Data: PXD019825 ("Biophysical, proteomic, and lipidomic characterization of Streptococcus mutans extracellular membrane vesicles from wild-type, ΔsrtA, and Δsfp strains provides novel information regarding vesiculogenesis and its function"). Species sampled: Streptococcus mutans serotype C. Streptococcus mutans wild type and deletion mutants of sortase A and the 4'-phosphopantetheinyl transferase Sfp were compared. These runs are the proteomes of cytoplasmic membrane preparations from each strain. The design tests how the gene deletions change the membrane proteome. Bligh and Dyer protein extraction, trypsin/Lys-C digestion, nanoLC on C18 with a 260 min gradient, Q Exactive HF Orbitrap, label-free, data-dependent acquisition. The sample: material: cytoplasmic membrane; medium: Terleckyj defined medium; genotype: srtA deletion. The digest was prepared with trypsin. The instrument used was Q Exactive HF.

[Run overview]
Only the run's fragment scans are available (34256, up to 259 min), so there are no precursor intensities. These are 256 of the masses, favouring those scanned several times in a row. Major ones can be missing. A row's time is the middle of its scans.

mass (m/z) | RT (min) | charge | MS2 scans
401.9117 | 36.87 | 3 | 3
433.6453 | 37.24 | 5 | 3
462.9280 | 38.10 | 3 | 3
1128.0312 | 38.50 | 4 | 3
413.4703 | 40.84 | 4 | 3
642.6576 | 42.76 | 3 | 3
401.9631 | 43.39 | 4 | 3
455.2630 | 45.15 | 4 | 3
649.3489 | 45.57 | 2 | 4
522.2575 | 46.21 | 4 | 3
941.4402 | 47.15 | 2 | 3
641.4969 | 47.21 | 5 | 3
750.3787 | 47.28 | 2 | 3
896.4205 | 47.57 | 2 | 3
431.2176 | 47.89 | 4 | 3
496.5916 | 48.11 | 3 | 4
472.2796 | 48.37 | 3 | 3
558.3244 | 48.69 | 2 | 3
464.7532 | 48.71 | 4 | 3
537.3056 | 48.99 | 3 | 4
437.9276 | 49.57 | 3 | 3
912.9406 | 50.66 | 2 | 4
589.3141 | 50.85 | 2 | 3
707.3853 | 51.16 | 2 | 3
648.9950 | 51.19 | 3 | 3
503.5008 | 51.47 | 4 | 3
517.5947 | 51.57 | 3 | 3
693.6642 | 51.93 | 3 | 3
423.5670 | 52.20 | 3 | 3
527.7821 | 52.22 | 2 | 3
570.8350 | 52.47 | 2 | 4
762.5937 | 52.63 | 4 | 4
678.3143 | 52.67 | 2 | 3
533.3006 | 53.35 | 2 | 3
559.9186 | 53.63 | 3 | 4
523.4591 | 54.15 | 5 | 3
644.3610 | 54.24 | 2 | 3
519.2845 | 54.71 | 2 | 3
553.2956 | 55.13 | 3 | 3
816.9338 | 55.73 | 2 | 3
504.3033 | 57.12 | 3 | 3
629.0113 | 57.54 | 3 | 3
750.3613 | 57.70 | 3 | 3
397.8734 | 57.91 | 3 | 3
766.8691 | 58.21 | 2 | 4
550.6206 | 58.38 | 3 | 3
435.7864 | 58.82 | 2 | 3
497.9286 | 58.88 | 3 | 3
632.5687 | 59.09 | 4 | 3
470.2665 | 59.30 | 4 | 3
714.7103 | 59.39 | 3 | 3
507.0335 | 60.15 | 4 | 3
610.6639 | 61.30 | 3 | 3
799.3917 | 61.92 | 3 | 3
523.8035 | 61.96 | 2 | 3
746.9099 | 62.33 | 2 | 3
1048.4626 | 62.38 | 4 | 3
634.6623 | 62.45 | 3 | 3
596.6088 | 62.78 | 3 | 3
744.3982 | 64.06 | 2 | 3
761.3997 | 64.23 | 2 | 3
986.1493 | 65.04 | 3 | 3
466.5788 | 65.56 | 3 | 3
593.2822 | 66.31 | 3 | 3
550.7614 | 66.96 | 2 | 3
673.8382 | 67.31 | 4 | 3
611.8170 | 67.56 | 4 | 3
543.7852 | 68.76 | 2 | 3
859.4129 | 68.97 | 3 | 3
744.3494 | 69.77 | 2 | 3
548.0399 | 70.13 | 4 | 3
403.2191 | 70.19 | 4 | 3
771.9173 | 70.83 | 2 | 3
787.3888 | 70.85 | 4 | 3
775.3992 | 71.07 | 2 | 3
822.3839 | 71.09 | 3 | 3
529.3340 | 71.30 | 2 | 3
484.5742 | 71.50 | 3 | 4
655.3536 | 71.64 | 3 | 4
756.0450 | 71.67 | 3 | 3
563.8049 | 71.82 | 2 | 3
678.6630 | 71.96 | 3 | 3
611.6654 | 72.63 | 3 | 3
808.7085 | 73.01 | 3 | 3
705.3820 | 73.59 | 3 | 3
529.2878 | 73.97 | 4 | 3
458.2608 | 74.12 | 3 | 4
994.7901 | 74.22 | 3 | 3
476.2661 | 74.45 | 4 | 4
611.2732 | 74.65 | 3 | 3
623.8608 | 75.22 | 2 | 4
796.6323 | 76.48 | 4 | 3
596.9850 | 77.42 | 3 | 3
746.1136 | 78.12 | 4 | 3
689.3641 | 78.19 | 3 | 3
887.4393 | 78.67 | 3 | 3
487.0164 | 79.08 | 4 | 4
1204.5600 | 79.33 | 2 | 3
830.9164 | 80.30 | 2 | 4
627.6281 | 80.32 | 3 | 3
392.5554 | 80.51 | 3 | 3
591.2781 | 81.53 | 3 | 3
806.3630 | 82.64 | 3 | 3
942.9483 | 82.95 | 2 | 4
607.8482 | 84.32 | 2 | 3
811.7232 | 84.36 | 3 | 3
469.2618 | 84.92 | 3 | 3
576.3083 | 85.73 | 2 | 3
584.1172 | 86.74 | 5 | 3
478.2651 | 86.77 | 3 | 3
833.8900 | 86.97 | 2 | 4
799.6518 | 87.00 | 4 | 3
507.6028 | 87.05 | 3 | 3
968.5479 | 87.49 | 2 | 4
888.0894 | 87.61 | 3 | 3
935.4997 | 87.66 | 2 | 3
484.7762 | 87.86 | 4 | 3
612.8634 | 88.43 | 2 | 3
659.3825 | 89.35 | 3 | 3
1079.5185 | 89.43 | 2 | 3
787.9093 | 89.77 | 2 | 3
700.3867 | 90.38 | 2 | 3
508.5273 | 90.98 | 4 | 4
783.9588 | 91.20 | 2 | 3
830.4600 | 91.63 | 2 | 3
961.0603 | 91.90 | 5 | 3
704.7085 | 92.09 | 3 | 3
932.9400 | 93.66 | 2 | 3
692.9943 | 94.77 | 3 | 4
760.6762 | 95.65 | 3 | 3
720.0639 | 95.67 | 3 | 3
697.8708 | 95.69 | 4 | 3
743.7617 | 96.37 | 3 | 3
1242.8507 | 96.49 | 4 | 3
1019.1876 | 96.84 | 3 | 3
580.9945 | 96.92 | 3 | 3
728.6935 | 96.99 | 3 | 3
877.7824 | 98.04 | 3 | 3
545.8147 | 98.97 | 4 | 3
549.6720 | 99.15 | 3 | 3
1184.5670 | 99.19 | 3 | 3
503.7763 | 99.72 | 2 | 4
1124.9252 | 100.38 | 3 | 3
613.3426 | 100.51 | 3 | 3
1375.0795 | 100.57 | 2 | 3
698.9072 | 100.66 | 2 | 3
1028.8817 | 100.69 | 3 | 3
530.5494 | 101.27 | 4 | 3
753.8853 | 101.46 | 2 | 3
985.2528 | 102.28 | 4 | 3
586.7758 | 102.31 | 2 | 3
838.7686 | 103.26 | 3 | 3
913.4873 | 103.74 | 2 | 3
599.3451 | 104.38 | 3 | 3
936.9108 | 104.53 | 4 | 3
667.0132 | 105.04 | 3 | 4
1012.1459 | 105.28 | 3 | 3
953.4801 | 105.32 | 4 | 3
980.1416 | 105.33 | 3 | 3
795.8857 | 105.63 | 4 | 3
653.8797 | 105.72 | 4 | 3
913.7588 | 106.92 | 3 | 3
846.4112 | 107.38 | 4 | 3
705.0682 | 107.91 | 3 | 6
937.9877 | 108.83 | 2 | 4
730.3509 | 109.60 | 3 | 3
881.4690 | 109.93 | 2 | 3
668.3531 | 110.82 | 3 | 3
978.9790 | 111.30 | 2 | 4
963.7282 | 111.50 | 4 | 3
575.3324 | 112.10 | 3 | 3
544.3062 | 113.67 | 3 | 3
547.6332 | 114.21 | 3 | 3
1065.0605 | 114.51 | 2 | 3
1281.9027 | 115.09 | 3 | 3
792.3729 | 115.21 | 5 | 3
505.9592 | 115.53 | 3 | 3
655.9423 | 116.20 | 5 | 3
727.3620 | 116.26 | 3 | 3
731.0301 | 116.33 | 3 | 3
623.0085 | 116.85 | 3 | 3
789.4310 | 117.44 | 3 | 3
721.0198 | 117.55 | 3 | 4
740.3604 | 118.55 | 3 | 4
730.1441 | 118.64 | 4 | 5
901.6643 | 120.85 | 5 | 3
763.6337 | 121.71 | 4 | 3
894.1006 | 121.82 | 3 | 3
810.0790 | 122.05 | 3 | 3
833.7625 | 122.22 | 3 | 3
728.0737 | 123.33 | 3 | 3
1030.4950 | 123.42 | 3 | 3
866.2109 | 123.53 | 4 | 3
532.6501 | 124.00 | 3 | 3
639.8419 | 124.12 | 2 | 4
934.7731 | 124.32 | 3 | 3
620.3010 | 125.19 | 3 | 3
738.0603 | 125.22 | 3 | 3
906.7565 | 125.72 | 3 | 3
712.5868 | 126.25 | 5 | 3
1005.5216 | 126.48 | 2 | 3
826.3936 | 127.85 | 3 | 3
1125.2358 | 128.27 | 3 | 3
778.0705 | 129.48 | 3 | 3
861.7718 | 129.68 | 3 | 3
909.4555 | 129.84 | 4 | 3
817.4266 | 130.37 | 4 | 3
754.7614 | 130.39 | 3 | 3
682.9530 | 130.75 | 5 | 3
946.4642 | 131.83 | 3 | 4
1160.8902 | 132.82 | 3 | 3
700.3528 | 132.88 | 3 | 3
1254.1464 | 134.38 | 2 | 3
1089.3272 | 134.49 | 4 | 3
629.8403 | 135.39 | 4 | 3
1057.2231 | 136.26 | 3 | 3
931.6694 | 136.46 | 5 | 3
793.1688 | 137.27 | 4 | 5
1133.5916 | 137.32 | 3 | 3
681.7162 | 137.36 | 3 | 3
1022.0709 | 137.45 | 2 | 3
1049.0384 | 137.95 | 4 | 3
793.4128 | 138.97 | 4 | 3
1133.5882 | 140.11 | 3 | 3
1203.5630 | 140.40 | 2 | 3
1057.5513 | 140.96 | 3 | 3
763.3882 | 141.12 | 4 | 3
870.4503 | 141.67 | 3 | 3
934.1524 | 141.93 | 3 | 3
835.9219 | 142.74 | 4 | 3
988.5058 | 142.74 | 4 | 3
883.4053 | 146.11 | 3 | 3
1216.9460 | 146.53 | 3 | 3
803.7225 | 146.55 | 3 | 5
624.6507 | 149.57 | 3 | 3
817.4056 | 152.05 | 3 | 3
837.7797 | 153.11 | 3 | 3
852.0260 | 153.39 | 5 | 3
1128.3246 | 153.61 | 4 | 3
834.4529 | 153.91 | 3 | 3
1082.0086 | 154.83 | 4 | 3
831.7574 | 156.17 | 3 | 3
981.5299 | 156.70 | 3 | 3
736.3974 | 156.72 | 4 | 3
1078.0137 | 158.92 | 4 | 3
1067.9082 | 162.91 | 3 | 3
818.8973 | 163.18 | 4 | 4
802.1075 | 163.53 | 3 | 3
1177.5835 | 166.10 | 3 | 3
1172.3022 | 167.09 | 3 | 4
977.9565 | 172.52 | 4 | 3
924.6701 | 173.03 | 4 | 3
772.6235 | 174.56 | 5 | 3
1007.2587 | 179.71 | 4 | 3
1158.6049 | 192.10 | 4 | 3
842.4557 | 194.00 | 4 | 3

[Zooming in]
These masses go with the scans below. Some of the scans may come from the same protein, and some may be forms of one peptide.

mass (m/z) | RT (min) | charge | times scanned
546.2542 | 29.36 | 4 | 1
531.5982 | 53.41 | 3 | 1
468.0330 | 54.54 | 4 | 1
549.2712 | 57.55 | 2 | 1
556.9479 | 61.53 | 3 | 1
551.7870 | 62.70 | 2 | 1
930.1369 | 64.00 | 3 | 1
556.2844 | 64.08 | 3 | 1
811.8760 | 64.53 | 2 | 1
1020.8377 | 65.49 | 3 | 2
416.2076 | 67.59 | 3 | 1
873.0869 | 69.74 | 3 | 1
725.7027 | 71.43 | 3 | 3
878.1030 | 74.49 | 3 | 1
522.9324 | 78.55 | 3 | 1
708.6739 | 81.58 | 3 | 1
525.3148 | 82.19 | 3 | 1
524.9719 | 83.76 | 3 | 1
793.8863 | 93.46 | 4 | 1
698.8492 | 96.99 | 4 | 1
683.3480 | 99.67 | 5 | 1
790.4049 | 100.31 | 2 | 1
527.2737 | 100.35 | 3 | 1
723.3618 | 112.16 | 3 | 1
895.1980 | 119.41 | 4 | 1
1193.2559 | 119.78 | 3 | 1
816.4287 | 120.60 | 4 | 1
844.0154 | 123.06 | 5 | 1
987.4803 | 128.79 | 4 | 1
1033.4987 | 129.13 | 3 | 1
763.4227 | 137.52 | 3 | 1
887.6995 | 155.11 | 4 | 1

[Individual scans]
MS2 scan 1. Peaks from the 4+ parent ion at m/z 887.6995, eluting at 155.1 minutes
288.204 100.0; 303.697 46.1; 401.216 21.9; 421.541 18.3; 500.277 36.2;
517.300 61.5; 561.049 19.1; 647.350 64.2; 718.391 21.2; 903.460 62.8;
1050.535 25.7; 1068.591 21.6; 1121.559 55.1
Ranked matches:
1) VIELDVSQLAPMVTWGTNPSMGVAFGQAFPDIR as its M+1 isotope (prob. 80%)
2) VIELDVSQLAPMVTWGTN[+0.9840]PSMGVAFGQAFPDIR (prob. 5%)
Fragment annotation for the first candidate: y_2+ (288.204), y_4+ (500.277), y_5+ (647.350), y_6+ (718.391), y_8+ (903.460), y_9+ (1050.535), b_10+ (1068.591), y_10+ (1121.559)

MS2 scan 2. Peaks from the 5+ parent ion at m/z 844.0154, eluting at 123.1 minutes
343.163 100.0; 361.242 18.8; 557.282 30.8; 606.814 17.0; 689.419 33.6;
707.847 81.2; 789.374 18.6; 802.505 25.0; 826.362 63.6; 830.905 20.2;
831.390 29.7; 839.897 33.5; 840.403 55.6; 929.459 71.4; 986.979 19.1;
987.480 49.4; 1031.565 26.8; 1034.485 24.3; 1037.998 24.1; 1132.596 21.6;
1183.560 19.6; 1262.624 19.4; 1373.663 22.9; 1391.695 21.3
Ranked matches:
1) SHHVLIHSMAVSDYTPLYMTDLAEIEETNDLSQLLTK as its M+1 isotope (prob. 50%)
2) SHHVLIHSMAVSDYTPLYMTDLAEIEETN[+0.9840]DLSQLLTK (prob. 40%)
Fragment annotation for the first candidate: y_3+ (361.242), b_10++ (557.282), b_11++ (606.814), y_6+ (689.419), b_13++ (707.847), b_14++ (789.374), b_15++ (839.897), precursor-NH3^5 (840.403), y_9+ (1031.565), y_12-NH3+ (1373.663)

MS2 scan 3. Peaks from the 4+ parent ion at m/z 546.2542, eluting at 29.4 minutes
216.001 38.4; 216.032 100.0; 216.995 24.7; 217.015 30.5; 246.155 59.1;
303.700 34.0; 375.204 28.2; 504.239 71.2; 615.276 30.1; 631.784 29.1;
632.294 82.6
Ranked matches:
1) VSAYHYAHYTSAAGAQEEAR (prob. 60%)
Fragment annotation: y_2+ (246.155), y_3+ (375.204), y_4+ (504.239), y_5-NH3+ (615.276), b_11-H2O++ (631.784), y_5+ (632.294)

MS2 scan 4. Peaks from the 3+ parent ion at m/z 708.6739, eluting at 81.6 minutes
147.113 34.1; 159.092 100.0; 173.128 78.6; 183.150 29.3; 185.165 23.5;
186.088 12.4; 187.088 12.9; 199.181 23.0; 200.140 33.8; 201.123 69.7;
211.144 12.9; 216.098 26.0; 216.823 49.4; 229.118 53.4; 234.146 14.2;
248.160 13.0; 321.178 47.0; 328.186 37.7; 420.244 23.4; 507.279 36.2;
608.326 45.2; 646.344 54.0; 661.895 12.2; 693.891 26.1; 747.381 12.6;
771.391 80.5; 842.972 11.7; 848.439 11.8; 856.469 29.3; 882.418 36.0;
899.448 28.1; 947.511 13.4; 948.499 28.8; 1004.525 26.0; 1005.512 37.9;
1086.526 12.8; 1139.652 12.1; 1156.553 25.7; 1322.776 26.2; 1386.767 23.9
Ranked matches:
1) SLNYYANAAAWQYTSVSSK (prob. 99%)
Fragment annotation: y_1+ (147.113), W immonium (159.092), a_2+ (173.128), internal AN (186.088), b_2+ (201.123), y_2+ (234.146), y_3+ (321.178), y_4+ (420.244), y_5+ (507.279), y_6+ (608.326), y_7+ (771.391), y_8-NH3+ (882.418), y_8+ (899.448), y_10+ (1156.553)

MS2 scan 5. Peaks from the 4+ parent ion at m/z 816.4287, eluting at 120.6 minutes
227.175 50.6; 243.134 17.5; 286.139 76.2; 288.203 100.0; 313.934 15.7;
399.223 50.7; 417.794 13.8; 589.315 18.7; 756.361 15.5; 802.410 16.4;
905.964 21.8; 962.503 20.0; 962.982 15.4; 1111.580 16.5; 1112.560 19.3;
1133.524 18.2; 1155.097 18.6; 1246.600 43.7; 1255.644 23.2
Ranked matches:
1) LIDGLLEAESGQILIEGHKLSEDNVWDIR (prob. 90%)
Fragment annotation: b_2+ (227.175), internal LE (243.134), internal IDG (286.139), y_2+ (288.203), b_4+ (399.223), y_4+ (589.315), y_15++ (905.964), y_16++ (962.503), y_19++ (1111.580), y_9+ (1133.524), y_20++ (1155.097), y_10+ (1246.600)

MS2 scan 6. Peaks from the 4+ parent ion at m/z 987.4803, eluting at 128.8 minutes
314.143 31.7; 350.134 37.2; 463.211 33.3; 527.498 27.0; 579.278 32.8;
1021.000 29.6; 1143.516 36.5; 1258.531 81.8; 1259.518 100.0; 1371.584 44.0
Ranked matches:
1) NQADYILANDLTMISADKHLAYLLDDTNAYMAETK as its M+1 isotope (prob. 55%)
Fragment annotation: b_3+ (314.143), internal ADY (350.134), y_5+ (579.278), y_10+ (1143.516), y_11+ (1258.531), y_12+ (1371.584)

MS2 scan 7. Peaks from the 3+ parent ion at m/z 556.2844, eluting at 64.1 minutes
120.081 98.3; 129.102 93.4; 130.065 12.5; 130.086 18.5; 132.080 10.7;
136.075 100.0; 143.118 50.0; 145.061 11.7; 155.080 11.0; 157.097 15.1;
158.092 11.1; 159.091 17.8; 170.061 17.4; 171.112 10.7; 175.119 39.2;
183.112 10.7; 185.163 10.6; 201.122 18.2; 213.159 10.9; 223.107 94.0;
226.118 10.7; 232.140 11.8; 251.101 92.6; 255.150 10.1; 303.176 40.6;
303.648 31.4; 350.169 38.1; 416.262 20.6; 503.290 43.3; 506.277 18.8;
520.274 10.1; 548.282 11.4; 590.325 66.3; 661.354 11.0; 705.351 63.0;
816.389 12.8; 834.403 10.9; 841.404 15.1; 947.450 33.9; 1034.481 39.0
Ranked matches:
1) SYVLGISGGQDSSLAGR (prob. 99%)
Fragment annotation: Y immonium (136.075), internal LG-CO (143.118), internal SG (145.061), y_1-NH3+ (158.092), internal LG (171.112), y_1+ (175.119), internal IS-H2O (183.112), internal VL-CO (185.163), internal IS (201.122), internal VL (213.159), a_2+ (223.107), y_2+ (232.140), b_2+ (251.101), y_3+ (303.176), b_3+ (350.169), y_4+ (416.262), y_5+ (503.290), b_5+ (520.274), y_6+ (590.325), y_7+ (705.351), y_8-NH3+ (816.389), y_10+ (947.450), y_11+ (1034.481)

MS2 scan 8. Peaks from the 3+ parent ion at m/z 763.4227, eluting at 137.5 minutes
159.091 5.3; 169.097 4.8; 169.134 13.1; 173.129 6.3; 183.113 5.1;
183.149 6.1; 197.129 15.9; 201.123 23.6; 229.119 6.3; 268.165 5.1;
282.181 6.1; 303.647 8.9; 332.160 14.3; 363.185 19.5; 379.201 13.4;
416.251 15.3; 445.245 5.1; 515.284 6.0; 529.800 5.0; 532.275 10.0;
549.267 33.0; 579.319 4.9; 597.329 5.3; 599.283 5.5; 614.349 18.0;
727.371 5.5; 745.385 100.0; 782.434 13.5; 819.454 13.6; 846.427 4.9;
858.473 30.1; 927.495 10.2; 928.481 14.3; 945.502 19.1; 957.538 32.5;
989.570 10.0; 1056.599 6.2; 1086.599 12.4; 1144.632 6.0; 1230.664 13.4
Ranked matches:
1) VTVSNLPAYISSVVIPVWTDK (prob. 99%)
Fragment annotation: W immonium (159.091), internal PA (169.097), internal PV-CO (169.134), a_2+ (173.129), b_2-H2O+ (183.113), internal PV (197.129), b_2+ (201.123), b_3-H2O+ (282.181), internal PAY (332.160), y_3+ (363.185), internal LPAY (445.245), internal PAYIS (532.275), y_4+ (549.267), b_6-NH3+ (597.329), internal PVWTD (599.283), b_6+ (614.349), y_6-H2O+ (727.371), y_6+ (745.385), b_8+ (782.434), y_7+ (858.473), b_9-H2O+ (927.495), b_9-NH3+ (928.481), b_9+ (945.502), y_8+ (957.538), y_9+ (1056.599), y_20-NH3++ (1086.599), precursor++ (1144.632), y_11+ (1230.664)

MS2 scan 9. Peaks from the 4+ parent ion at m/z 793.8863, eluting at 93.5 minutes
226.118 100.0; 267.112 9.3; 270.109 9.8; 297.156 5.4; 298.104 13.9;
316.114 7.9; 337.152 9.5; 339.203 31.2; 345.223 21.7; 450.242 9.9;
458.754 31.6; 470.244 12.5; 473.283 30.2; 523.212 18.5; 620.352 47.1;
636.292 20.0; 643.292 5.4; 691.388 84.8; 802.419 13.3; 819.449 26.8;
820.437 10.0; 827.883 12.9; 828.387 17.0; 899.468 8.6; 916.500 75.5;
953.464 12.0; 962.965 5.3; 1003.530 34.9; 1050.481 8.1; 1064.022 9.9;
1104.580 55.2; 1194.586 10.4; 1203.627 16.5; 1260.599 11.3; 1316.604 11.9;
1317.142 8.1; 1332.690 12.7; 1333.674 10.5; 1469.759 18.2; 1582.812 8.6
Ranked matches:
1) EGEPQLMYVDQHYIHEVTSPQAFQGLR (prob. 99%)
Fragment annotation: internal PQ (226.118), internal PQA (297.156), b_3-H2O+ (298.104), b_3+ (316.114), internal PQL (339.203), y_3+ (345.223), y_8-NH3++ (450.242), y_8++ (458.754), internal PQLM (470.244), y_4+ (473.283), b_5-H2O+ (523.212), y_5+ (620.352), y_6+ (691.388), y_7-NH3+ (802.419), y_7+ (819.449), y_8-NH3+ (899.468), y_8+ (916.500), y_9+ (1003.530), y_10+ (1104.580), y_20++ (1194.586), y_12+ (1332.690), y_13+ (1469.759)

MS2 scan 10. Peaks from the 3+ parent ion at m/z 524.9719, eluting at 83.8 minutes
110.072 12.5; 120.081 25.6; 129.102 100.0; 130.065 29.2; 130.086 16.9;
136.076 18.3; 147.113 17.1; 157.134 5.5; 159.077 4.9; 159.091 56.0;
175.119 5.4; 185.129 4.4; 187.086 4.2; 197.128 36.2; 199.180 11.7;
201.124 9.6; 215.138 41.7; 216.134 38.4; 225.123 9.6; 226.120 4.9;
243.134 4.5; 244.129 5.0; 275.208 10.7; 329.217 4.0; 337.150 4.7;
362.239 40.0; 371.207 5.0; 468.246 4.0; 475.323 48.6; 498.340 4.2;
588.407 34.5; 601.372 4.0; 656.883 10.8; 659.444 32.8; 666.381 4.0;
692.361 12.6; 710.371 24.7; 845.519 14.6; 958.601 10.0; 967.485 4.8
Ranked matches:
1) ELEDKLWALISKK (prob. 99%)
Fragment annotation: y_1-H2O+ (129.102), y_1-NH3+ (130.086), y_1+ (147.113), internal AL-CO (157.134), W immonium (159.091), internal AL (185.129), internal IS (201.124), a_2+ (215.138), internal SK (216.134), b_2-H2O+ (225.123), b_2+ (243.134), internal DK (244.129), y_2+ (275.208), internal ISK (329.217), y_3+ (362.239), internal LWA (371.207), y_4+ (475.323), y_5+ (588.407), y_10++ (601.372), y_11-H2O++ (656.883), y_6+ (659.444), b_6-H2O+ (710.371), y_7+ (845.519), y_8+ (958.601), b_8-H2O+ (967.485)

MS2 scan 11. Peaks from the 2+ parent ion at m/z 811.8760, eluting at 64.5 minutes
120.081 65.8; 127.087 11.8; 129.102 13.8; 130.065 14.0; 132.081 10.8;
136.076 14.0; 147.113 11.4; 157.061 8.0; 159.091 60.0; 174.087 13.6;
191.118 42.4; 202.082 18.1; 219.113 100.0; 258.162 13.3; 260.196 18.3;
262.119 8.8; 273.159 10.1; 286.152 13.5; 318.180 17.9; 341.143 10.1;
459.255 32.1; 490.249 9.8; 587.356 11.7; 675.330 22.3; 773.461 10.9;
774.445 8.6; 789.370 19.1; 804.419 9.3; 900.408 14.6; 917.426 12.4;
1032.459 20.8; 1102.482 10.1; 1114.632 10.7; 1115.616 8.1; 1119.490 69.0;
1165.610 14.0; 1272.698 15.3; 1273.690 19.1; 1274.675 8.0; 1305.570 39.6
Ranked matches:
1) FAVWSDQNGQDDLK (prob. 99%)
Fragment annotation: F immonium (120.081), y_1-H2O+ (129.102), y_1+ (147.113), W immonium (159.091), a_2+ (191.118), b_2+ (219.113), internal VW-CO (258.162), y_2+ (260.196), internal VW (286.152), b_3+ (318.180), y_4+ (490.249), y_6+ (675.330), y_7+ (789.370), y_8-NH3+ (900.408), y_8+ (917.426), y_9+ (1032.459), y_10+ (1119.490), y_11+ (1305.570)

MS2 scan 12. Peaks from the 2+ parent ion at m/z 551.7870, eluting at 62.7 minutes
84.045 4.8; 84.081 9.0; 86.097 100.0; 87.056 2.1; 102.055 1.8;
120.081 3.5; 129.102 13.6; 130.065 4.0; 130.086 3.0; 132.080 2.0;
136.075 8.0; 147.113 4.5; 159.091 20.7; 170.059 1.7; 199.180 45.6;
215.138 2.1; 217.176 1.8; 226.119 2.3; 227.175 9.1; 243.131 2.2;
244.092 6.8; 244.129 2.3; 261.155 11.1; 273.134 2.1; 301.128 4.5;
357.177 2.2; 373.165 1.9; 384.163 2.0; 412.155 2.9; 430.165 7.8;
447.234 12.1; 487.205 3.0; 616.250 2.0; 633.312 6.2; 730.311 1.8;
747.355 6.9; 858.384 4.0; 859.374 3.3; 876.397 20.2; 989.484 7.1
Ranked matches:
1) IIENWWNK (prob. 99%)
Fragment annotation: E-H2O immonium (84.045), K-NH3 immonium (84.081), L/I immonium (86.097), N immonium (87.056), E immonium (102.055), y_1-H2O+ (129.102), y_1-NH3+ (130.086), y_1+ (147.113), W immonium (159.091), a_2+ (199.180), internal IE-CO (215.138), b_2+ (227.175), internal IE (243.131), internal EN (244.092), y_2-NH3+ (244.129), y_2+ (261.155), internal NW-CO (273.134), internal NW (301.128), internal IEN (357.177), internal WW (373.165), y_3+ (447.234), internal NWW (487.205), internal ENWW (616.250), y_4+ (633.312), y_5+ (747.355), y_6-H2O+ (858.384), y_6-NH3+ (859.374), y_6+ (876.397), y_7+ (989.484)

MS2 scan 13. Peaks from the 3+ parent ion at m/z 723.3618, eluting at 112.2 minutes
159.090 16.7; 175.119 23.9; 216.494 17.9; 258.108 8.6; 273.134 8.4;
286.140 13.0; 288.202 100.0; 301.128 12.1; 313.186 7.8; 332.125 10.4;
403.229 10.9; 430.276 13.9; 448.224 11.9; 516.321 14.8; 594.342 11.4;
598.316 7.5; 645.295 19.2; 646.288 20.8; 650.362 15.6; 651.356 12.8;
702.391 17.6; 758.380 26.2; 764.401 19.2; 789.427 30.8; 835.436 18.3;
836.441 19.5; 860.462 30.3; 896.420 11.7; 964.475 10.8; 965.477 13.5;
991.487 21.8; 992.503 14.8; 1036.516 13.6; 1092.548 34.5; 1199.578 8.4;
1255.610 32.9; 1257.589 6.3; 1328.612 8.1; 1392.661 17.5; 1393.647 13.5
Ranked matches:
1) QGYSNLIHYTMASWLDIR (prob. 90%)
Fragment annotation: W immonium (159.090), y_1+ (175.119), internal HY-CO (273.134), y_2+ (288.202), internal HY (301.128), b_3-NH3+ (332.125), y_3+ (403.229), b_8-H2O++ (448.224), b_6-H2O+ (645.295), b_6-NH3+ (646.288), y_5+ (702.391), b_7-H2O+ (758.380), y_6+ (789.427), y_7+ (860.462), b_8-NH3+ (896.420), y_9+ (1092.548), y_10+ (1255.610), y_11+ (1392.661)

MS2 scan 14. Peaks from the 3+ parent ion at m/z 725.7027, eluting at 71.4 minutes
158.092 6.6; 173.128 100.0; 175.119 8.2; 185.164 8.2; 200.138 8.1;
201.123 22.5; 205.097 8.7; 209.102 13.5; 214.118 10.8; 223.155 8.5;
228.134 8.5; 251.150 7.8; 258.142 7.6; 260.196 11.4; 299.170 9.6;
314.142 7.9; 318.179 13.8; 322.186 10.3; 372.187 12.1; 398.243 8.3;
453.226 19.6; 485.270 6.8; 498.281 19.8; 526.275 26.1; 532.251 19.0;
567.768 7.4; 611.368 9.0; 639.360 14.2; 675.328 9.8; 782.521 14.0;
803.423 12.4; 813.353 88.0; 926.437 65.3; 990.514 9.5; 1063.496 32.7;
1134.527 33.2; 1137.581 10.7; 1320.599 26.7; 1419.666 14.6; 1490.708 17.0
Ranked matches:
1) TVSAVNIAVWSEDKGQDDLK (prob. 90%)
Fragment annotation: a_2+ (173.128), b_2+ (201.123), internal VSA (258.142), y_2+ (260.196), internal NIA (299.170), internal SAVN (372.187), y_10++ (567.768), y_6+ (675.328), y_7+ (803.423), y_10+ (1134.527), y_11+ (1320.599), y_12+ (1419.666), y_13+ (1490.708)

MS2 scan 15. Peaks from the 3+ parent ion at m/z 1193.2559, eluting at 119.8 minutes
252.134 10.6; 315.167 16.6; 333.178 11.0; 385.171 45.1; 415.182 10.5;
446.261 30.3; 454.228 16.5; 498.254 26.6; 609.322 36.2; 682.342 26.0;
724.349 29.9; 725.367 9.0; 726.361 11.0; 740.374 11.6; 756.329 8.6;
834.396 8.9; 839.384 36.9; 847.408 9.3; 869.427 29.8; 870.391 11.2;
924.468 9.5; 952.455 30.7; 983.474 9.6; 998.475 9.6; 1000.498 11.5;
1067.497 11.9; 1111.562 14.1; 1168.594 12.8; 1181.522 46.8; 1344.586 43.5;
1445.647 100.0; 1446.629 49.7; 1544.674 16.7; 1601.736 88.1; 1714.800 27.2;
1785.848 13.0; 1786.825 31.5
Ranked matches:
1) IPTADLEENKPGIADEVALGVTYNDIDDYLEGK (prob. 99%)
Fragment annotation: y_3-H2O+ (315.167), y_3+ (333.178), internal PTAD (385.171), internal ADEV (415.182), y_4+ (446.261), internal PGIAD (454.228), b_5+ (498.254), y_5+ (609.322), y_6+ (724.349), b_7+ (740.374), y_7+ (839.384), b_16++ (847.408), b_8+ (869.427), y_8+ (952.455), b_9+ (983.474), y_18-H2O++ (998.475), y_9+ (1067.497), b_10+ (1111.562), y_10+ (1181.522), y_11+ (1344.586), y_12+ (1445.647), y_14+ (1601.736), y_15+ (1714.800), y_16+ (1785.848)

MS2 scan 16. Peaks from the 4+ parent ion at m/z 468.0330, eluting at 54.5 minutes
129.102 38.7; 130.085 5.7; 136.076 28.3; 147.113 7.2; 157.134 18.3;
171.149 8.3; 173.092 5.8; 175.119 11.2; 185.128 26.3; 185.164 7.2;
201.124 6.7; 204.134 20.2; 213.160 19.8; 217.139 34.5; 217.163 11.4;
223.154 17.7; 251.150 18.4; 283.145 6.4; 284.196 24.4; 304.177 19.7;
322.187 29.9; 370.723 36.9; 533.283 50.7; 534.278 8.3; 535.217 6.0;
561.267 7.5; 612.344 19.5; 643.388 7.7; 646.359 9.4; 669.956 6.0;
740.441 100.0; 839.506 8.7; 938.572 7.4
Ranked matches:
1) HIAPNLTAIVVPGSRPVK (prob. 99%)
Fragment annotation: y_1-H2O+ (129.102), y_1-NH3+ (130.085), y_1+ (147.113), internal IA-CO (157.134), internal TA (173.092), internal IA (185.128), internal IV-CO (185.164), internal IV (213.160), a_2+ (223.154), b_2+ (251.150), internal AIV (284.196), b_3-H2O+ (304.177), b_3+ (322.187), y_7++ (370.723), b_5+ (533.283), y_6+ (643.388), y_7+ (740.441), y_8+ (839.506), y_9+ (938.572)

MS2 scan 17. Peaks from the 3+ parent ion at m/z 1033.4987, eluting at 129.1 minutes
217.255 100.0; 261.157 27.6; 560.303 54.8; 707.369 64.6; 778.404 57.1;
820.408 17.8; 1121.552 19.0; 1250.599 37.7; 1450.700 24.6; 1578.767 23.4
Ranked matches:
1) ISMVFQNPDNQFVGATVEDDIAFGLENK (prob. 90%)
Fragment annotation: y_2+ (261.157), y_5+ (560.303), y_6+ (707.369), y_7+ (778.404), b_7+ (820.408), y_10+ (1121.552), y_11+ (1250.599), y_13+ (1450.700), y_15+ (1578.767)

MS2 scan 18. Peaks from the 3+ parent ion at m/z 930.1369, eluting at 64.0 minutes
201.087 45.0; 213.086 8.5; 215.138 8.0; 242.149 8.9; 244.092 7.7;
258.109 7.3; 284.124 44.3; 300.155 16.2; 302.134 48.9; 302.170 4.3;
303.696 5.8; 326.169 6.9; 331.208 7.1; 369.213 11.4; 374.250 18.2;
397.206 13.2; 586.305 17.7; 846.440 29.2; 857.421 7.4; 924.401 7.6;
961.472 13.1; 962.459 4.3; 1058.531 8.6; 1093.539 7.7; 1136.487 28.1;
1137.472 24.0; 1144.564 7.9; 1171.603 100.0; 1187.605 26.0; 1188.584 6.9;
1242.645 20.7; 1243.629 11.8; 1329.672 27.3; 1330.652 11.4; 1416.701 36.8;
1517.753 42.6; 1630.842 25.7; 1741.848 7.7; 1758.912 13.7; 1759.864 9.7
Ranked matches:
1) AETISTADQLQLTSSAPLDQQTDAKR (prob. 99%)
Fragment annotation: b_2+ (201.087), internal TI (215.138), internal QL (242.149), internal DQ (244.092), b_3-H2O+ (284.124), b_3+ (302.134), internal TIS (302.170), internal PLD (326.169), internal SAPL (369.213), y_3+ (374.250), b_4-H2O+ (397.206), y_10++ (586.305), y_7+ (846.440), y_8+ (961.472), y_10+ (1171.603), y_11+ (1242.645), y_12+ (1329.672), y_13+ (1416.701), y_14+ (1517.753), y_15+ (1630.842)

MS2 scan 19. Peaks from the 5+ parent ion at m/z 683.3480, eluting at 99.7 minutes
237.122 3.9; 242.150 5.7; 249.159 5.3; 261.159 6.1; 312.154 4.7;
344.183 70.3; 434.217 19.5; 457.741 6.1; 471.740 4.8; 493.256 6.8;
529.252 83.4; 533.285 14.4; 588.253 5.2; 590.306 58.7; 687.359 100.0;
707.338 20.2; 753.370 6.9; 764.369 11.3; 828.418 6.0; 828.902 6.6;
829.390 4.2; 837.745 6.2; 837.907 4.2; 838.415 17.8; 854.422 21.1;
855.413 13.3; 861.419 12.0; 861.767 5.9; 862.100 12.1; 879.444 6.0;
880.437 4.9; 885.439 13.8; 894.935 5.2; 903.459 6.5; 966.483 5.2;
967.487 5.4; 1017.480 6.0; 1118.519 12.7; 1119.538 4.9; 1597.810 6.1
Ranked matches: no peptide assigned

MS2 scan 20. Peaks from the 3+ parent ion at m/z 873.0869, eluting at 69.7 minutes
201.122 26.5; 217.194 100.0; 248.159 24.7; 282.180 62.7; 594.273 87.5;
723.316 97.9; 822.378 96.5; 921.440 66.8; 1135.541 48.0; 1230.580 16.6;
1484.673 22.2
Ranked matches:
1) ISVANYDQNKTTFDVVVEGSSDTK (prob. 90%)
Fragment annotation: b_2+ (201.122), y_2+ (248.159), b_3-H2O+ (282.180), y_6+ (594.273), y_7+ (723.316), y_8+ (822.378), y_9+ (921.440), y_11+ (1135.541)

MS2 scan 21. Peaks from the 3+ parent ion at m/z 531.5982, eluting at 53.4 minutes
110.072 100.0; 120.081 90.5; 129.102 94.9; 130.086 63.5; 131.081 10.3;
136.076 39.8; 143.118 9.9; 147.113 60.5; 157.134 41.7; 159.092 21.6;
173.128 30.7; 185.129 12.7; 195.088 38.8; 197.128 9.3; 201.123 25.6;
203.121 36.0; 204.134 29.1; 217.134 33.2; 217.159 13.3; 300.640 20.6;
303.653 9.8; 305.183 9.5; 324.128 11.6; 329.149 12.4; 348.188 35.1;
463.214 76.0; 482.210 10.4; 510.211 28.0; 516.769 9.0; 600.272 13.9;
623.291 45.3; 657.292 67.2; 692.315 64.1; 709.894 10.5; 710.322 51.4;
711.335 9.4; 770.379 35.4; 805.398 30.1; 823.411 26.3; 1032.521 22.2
Ranked matches:
1) HGEWLSIIGHN[+0.9840]GSGK (prob. 99%)
Fragment annotation: H immonium (110.072), y_1-H2O+ (129.102), y_1-NH3+ (130.086), y_1+ (147.113), W immonium (159.092), internal LS-CO (173.128), b_2+ (195.088), internal LS (201.123), y_2+ (204.134), y_6++ (300.640), b_3+ (324.128), y_7++ (329.149), y_4+ (348.188), y_5+ (463.214), a_4+ (482.210), b_4+ (510.211), y_6+ (600.272), b_5+ (623.291), y_7+ (657.292), b_6-H2O+ (692.315), b_6+ (710.322), y_8+ (770.379), b_7-H2O+ (805.398), b_7+ (823.411)

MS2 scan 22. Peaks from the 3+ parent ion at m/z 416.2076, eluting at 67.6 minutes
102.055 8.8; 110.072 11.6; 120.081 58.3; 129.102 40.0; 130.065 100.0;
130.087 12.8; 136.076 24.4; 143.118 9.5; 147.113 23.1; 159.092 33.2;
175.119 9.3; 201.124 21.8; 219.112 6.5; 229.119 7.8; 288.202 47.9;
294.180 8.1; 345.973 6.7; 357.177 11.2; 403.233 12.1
Ranked matches:
1) LSEDNVWDIR (prob. 90%)
Fragment annotation: E immonium (102.055), W immonium (159.092), y_1+ (175.119), b_2+ (201.124), y_2+ (288.202), y_3+ (403.233)

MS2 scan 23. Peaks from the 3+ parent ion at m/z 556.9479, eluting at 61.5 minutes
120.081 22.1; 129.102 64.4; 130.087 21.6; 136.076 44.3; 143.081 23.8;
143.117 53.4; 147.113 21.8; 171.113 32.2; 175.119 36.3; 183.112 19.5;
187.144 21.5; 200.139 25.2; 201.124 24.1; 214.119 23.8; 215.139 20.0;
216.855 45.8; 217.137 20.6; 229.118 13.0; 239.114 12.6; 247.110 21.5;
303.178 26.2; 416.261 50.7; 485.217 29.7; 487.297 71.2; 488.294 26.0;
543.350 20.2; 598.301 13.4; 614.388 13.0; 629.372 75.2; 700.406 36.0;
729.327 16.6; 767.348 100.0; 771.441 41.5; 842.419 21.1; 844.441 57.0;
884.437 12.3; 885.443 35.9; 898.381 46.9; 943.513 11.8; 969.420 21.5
Ranked matches:
1) THLC[+57.0215]SPAMAAAAAIAGR (prob. 99%)
Fragment annotation: internal AA (143.081), y_1+ (175.119), internal AAA (214.119), b_2+ (239.114), y_3+ (303.178), y_4+ (416.261), b_9++ (485.217), y_5+ (487.297), y_7+ (629.372), y_8+ (700.406), b_7+ (767.348), y_9+ (771.441), y_10-NH3+ (885.443), b_8+ (898.381), b_9+ (969.420)

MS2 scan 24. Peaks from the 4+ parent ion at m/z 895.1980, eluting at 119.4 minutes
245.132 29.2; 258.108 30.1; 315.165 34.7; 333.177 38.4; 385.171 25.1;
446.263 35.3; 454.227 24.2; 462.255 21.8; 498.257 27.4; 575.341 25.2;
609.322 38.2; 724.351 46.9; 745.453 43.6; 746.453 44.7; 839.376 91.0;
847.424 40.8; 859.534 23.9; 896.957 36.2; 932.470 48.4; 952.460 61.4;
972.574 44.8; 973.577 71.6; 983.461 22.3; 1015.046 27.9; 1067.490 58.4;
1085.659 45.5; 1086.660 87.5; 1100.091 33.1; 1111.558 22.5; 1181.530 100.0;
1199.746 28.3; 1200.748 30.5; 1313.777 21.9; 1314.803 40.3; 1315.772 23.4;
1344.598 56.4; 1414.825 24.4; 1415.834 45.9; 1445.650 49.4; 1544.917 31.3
The same neutral mass as scan 15, in a different charge state and at about the same time. The peaks in common include that scan's y_5+, y_6+, y_7+, y_8+, y_9+, y_10+, y_11+ and y_12+.
Ranked matches:
1) IPTADLEENKPGIADEVALGVTYNDIDDYLEGK (prob. 90%)
Fragment annotation: y_3-H2O+ (315.165), y_3+ (333.177), internal PTAD (385.171), y_4+ (446.263), internal PGIAD (454.227), b_5+ (498.257), y_5+ (609.322), y_6+ (724.351), y_7+ (839.376), b_16++ (847.424), b_17++ (896.957), b_18++ (932.470), y_8+ (952.460), b_9+ (983.461), y_9+ (1067.490), b_10+ (1111.558), y_10+ (1181.530), y_11+ (1344.598), y_12+ (1445.650)

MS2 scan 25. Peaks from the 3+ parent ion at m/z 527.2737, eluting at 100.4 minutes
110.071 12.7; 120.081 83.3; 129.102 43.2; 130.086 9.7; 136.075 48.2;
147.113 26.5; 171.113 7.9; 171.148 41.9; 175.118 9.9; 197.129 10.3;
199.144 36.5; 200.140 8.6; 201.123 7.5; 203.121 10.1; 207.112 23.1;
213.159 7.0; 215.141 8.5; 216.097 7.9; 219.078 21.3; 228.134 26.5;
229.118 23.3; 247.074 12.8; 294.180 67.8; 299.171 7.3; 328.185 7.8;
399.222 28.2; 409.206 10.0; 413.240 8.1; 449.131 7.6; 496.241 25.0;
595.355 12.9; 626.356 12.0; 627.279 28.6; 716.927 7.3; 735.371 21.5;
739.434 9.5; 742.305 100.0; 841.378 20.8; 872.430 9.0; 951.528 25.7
Ranked matches:
1) VVEALNLVDMSDFK (prob. 99%)
Fragment annotation: F immonium (120.081), y_1-H2O+ (129.102), y_1-NH3+ (130.086), y_1+ (147.113), a_2+ (171.148), b_2+ (199.144), internal LN-CO (200.140), internal VE-CO (201.123), internal LV (213.159), internal MS (219.078), internal LN (228.134), internal VE (229.118), internal DM (247.074), y_2+ (294.180), internal ALN (299.171), b_3+ (328.185), b_4+ (399.222), y_3+ (409.206), internal VEAL (413.240), internal DMSD (449.131), y_4+ (496.241), b_6+ (626.356), y_5+ (627.279), b_7+ (739.434), y_6+ (742.305), y_7+ (841.378)

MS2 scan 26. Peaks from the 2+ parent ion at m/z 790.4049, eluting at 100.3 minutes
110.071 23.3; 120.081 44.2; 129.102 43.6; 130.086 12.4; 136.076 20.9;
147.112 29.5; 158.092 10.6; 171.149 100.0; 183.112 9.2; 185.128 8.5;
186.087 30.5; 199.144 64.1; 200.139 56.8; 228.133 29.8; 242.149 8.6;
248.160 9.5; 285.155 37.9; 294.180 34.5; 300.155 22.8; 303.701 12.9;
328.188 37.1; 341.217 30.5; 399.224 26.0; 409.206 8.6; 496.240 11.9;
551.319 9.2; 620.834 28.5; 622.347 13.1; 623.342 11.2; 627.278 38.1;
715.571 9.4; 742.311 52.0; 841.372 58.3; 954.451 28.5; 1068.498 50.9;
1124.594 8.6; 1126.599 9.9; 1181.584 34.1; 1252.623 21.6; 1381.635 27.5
Same neutral mass as scan 25, at another charge and at about the same time. The peaks in common include that scan's b_4+, y_1+, y_2+, y_3+, y_4+, y_5+, y_6+ and y_7+.
Ranked matches:
1) VVEALNLVDMSDFK (prob. 99%)
Fragment annotation: F immonium (120.081), y_1-H2O+ (129.102), y_1-NH3+ (130.086), y_1+ (147.112), a_2+ (171.149), internal AL (185.128), b_2+ (199.144), internal LN-CO (200.139), internal LN (228.133), y_2+ (294.180), internal VEA (300.155), b_3+ (328.188), internal LNL (341.217), b_4+ (399.224), y_3+ (409.206), y_4+ (496.240), y_5+ (627.278), y_6+ (742.311), y_7+ (841.372), y_8+ (954.451), y_9+ (1068.498), y_10+ (1181.584), y_11+ (1252.623)

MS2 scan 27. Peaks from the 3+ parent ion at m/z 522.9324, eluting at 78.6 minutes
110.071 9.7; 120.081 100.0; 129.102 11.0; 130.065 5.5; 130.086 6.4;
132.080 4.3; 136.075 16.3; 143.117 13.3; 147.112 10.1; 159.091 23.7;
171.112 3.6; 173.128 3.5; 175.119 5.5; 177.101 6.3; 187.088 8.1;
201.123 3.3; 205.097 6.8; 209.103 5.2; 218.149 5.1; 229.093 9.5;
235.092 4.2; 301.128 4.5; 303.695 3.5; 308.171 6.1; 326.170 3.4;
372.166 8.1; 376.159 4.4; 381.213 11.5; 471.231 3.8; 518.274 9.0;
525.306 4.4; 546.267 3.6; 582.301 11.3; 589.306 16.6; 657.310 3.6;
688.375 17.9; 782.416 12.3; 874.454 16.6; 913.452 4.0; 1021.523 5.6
Ranked matches:
1) FGINNFWVAHYAK (prob. 99%)
Fragment annotation: H immonium (110.071), F immonium (120.081), y_1-H2O+ (129.102), y_1-NH3+ (130.086), Y immonium (136.075), internal GI-CO (143.117), y_1+ (147.112), W immonium (159.091), internal GI (171.112), a_2+ (177.101), b_2-H2O+ (187.088), y_2-NH3+ (201.123), b_2+ (205.097), internal AH (209.103), y_2+ (218.149), internal NN (229.093), internal HY (301.128), internal VAH (308.171), internal AHY (372.166), internal NNF (376.159), y_3+ (381.213), internal VAHY (471.231), y_4+ (518.274), b_5+ (546.267), y_5+ (589.306), y_6+ (688.375), y_7+ (874.454), y_8+ (1021.523)

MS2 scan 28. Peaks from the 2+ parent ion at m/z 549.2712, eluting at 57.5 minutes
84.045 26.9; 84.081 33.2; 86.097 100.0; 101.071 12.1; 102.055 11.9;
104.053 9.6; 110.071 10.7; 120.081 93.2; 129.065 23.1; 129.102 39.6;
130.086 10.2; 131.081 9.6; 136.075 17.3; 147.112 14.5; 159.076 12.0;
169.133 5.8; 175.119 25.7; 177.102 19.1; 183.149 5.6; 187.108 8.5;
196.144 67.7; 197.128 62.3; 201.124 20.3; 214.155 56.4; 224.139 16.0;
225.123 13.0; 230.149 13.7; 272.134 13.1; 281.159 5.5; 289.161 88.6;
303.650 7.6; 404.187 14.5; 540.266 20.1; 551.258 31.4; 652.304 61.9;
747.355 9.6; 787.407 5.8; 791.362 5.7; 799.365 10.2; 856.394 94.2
Ranked matches:
1) QIGFTFDNR (prob. 99%)
Fragment annotation: Q-NH3 immonium (84.045), L/I immonium (86.097), a_1+ (101.071), F immonium (120.081), y_1+ (175.119), a_2+ (214.155), b_2-H2O+ (224.139), b_2-NH3+ (225.123), y_2-NH3+ (272.134), b_3-H2O+ (281.159), y_2+ (289.161), y_3+ (404.187), precursor-H2O++ (540.266), y_4+ (551.258), y_5+ (652.304), b_7-H2O+ (791.362), y_6+ (799.365), y_7+ (856.394)

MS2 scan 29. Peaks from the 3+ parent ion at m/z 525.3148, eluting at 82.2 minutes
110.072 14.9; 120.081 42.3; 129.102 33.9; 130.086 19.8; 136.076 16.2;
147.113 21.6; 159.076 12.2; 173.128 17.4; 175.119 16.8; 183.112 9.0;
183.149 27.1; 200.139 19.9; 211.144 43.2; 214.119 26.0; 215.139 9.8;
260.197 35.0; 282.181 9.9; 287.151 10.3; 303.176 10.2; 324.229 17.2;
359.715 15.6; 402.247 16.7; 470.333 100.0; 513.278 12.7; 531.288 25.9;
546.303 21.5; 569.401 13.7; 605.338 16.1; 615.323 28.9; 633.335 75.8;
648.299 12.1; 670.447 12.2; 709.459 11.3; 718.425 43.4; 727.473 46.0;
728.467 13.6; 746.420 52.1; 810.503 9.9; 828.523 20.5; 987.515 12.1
Ranked matches:
1) FRLESLTGTVPIIK (prob. 99%)
Fragment annotation: F immonium (120.081), y_1-H2O+ (129.102), y_1-NH3+ (130.086), y_1+ (147.113), internal TG (159.076), internal PI-CO (183.149), internal PI (211.144), internal LT (215.139), y_2+ (260.197), b_2-NH3+ (287.151), internal PII (324.229), y_4+ (470.333), b_4+ (546.303), y_5+ (569.401), a_5+ (605.338), b_5-H2O+ (615.323), b_5+ (633.335), y_6+ (670.447), y_7-H2O+ (709.459), a_6+ (718.425), y_7+ (727.473), b_6+ (746.420), y_8-H2O+ (810.503), y_8+ (828.523)

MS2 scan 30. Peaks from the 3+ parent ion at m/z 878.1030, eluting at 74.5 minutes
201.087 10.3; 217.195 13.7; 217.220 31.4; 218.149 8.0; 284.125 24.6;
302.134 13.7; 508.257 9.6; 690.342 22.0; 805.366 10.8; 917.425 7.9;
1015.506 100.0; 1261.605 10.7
Relative to scan 18, the neutral mass is about 156.10 Da lighter. Recurring here: that scan's b_2+ and b_3+. Moved by the same mass, divided by the ion's charge: scan 18's y_3+ to 218.149 (y_2+ here), y_7+ to 690.342 (y_6+ here), y_8+ to 805.366 (y_7+ here), y_10+ to 1015.506 (y_9+ here), y_10++ to 508.257 (y_9++ here).
Ranked matches:
1) AETISTADQLQLTSSAPLDQQTDAK (prob. 90%)
Fragment annotation: b_2+ (201.087), y_2+ (218.149), b_3-H2O+ (284.125), b_3+ (302.134), y_9++ (508.257), y_6+ (690.342), y_7+ (805.366), b_9+ (917.425), y_9+ (1015.506)

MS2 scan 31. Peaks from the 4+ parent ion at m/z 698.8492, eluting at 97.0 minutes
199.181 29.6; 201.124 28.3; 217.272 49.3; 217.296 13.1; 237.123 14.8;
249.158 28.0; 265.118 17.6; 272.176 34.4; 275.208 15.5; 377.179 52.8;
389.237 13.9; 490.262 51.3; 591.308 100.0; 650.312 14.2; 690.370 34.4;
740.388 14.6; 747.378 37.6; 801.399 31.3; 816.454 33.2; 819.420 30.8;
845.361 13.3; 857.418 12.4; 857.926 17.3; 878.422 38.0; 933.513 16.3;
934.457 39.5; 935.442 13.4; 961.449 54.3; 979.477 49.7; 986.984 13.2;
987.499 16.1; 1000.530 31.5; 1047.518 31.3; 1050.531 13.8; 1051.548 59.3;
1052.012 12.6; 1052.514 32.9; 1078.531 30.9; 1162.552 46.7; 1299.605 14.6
Ranked matches:
1) IREQYGMTVISITHDLDEVTLSDR as its M+1 isotope (prob. 35%)
Fragment annotation: internal TV (201.124), y_4-NH3++ (237.123), y_3+ (377.179), y_4+ (490.262), y_5+ (591.308), y_11++ (650.312), b_5+ (690.370), b_6+ (747.378), y_7-H2O+ (801.399), y_7+ (819.420), b_7+ (878.422), y_8+ (934.457), b_8-H2O+ (961.449), b_8+ (979.477), b_17++ (986.984), y_9+ (1047.518), b_9+ (1078.531), y_10+ (1162.552), y_11+ (1299.605)

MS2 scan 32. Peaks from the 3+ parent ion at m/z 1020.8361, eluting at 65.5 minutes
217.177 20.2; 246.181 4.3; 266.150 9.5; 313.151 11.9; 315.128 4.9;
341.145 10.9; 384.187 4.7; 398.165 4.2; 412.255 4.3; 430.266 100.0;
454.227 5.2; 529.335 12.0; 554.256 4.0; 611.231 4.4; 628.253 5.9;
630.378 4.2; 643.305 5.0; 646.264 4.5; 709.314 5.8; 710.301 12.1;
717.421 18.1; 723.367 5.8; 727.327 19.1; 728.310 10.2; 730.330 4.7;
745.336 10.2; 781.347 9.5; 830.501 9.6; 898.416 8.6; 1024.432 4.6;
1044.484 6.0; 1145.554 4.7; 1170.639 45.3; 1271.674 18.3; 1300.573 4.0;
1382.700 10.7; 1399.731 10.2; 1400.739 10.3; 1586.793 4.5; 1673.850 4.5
Ranked matches:
1) ANETETVPSQASTASSVQTPDQISTVPSVK as its M+1 isotope (prob. 70%)
2) ANETETVPSQASTASSVQ[+0.9840]TPDQISTVPSVK (prob. 15%)
Fragment annotation for the first candidate: y_2+ (246.181), internal PSQ (313.151), b_3+ (315.128), internal PDQ (341.145), internal PSQA (384.187), b_4-H2O+ (398.165), y_4-H2O+ (412.255), y_4+ (430.266), internal PDQI (454.227), y_5+ (529.335), b_6-H2O+ (628.253), y_6+ (630.378), b_6+ (646.264), y_7+ (717.421), b_7-H2O+ (727.327), b_7-NH3+ (728.310), b_7+ (745.336), y_8+ (830.501), y_11+ (1170.639), y_12+ (1271.674), y_13-NH3+ (1382.700), y_13+ (1399.731), y_13+ M+1 (1400.739)

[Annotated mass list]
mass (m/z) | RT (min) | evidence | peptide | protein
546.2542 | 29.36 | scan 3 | VSAYHYAHYTSAAGAQEEAR (uncertain) | atlA, if the peptide is right
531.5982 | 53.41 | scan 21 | HGEWLSIIGHN[+0.9840]GSGK | ecfA1
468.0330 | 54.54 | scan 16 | HIAPNLTAIVVPGSRPVK | leuC
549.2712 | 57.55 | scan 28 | QIGFTFDNR | ecfA1
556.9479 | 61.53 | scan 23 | THLC[+57.0215]SPAMAAAAAIAGR | leuC
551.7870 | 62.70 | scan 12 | IIENWWNK | nadE
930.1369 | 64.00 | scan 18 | AETISTADQLQLTSSAPLDQQTDAKR | atlA
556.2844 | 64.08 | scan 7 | SYVLGISGGQDSSLAGR | nadE
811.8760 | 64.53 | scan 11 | FAVWSDQNGQDDLK | atlA
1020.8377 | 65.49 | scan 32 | ANETETVPSQASTASSVQTPDQISTVPSVK as its M+1 isotope (uncertain) | atlA
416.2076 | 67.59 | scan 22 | LSEDNVWDIR | ecfA1
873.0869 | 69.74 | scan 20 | ISVANYDQNKTTFDVVVEGSSDTK | atlA
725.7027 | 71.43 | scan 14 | TVSAVNIAVWSEDKGQDDLK | atlA
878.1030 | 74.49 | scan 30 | AETISTADQLQLTSSAPLDQQTDAK | atlA
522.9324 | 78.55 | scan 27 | FGINNFWVAHYAK | atlA
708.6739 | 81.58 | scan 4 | SLNYYANAAAWQYTSVSSK | atlA
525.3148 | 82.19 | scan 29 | FRLESLTGTVPIIK | asparaginase (A0AAX1K279)
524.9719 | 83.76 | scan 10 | ELEDKLWALISKK | ecfA1
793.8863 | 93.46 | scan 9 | EGEPQLMYVDQHYIHEVTSPQAFQGLR | leuC
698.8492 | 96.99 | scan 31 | IREQYGMTVISITHDLDEVTLSDR as its M+1 isotope (only a guess) | ecfA1, if the peptide is right
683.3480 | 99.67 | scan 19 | unlabelled | -
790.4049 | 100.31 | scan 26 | VVEALNLVDMSDFK | ecfA1
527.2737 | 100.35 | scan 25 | VVEALNLVDMSDFK | ecfA1
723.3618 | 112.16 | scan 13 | QGYSNLIHYTMASWLDIR | atlA
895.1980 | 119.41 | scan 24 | IPTADLEENKPGIADEVALGVTYNDIDDYLEGK | nadE
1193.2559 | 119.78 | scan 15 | IPTADLEENKPGIADEVALGVTYNDIDDYLEGK | nadE
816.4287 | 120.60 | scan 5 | LIDGLLEAESGQILIEGHKLSEDNVWDIR | ecfA1
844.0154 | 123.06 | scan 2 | SHHVLIHSMAVSDYTPLYMTDLAEIEETNDLSQLLTK as its M+1 isotope (uncertain) | Flavoprotein involved in panthothenate metabolism (Q8DU74)
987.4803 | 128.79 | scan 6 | NQADYILANDLTMISADKHLAYLLDDTNAYMAETK as its M+1 isotope (uncertain) | Flavoprotein involved in panthothenate metabolism (Q8DU74), if the peptide is right
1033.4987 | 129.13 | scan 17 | ISMVFQNPDNQFVGATVEDDIAFGLENK | ecfA1
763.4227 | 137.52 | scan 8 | VTVSNLPAYISSVVIPVWTDK | atlA
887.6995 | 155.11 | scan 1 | VIELDVSQLAPMVTWGTNPSMGVAFGQAFPDIR as its M+1 isotope (uncertain) | leuC

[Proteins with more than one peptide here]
- Scans 1, 9, 16 and 23: 4 peptides of 3-isopropylmalate dehydratase large subunit (leuC, Q8DTG4). These scans cover residues 20-46, 274-306, 357-374 and 433-449 of its 461 residues.
- Scans 4, 8, 11, 13, 14, 18, 20, 27, 30 and 32: 10 peptides of Lysozyme (atlA, B0I2Y7). These scans cover residues 101-156, 376-419, 504-517, 581-601, 893-910, 919-931 and 943-961 of its 979 residues. Scan 3 may belong here too.
- Scans 5, 10, 17, 21, 22, 25, 26 and 28: 7 peptides of Energy-coupling factor transporter ATP-binding protein EcfA1 (ecfA1, Q8DRR9). These scans cover residues 33-47, 53-81, 84-111, 122-135, 254-262 and 268-280 of its 280 residues. Scan 31 may belong here too.
- Scans 7, 12, 15 and 24: 3 peptides of NH(3)-dependent NAD(+) synthetase (nadE, Q8CWY4). These scans cover residues 42-58, 209-241 and 250-257 of its 274 residues.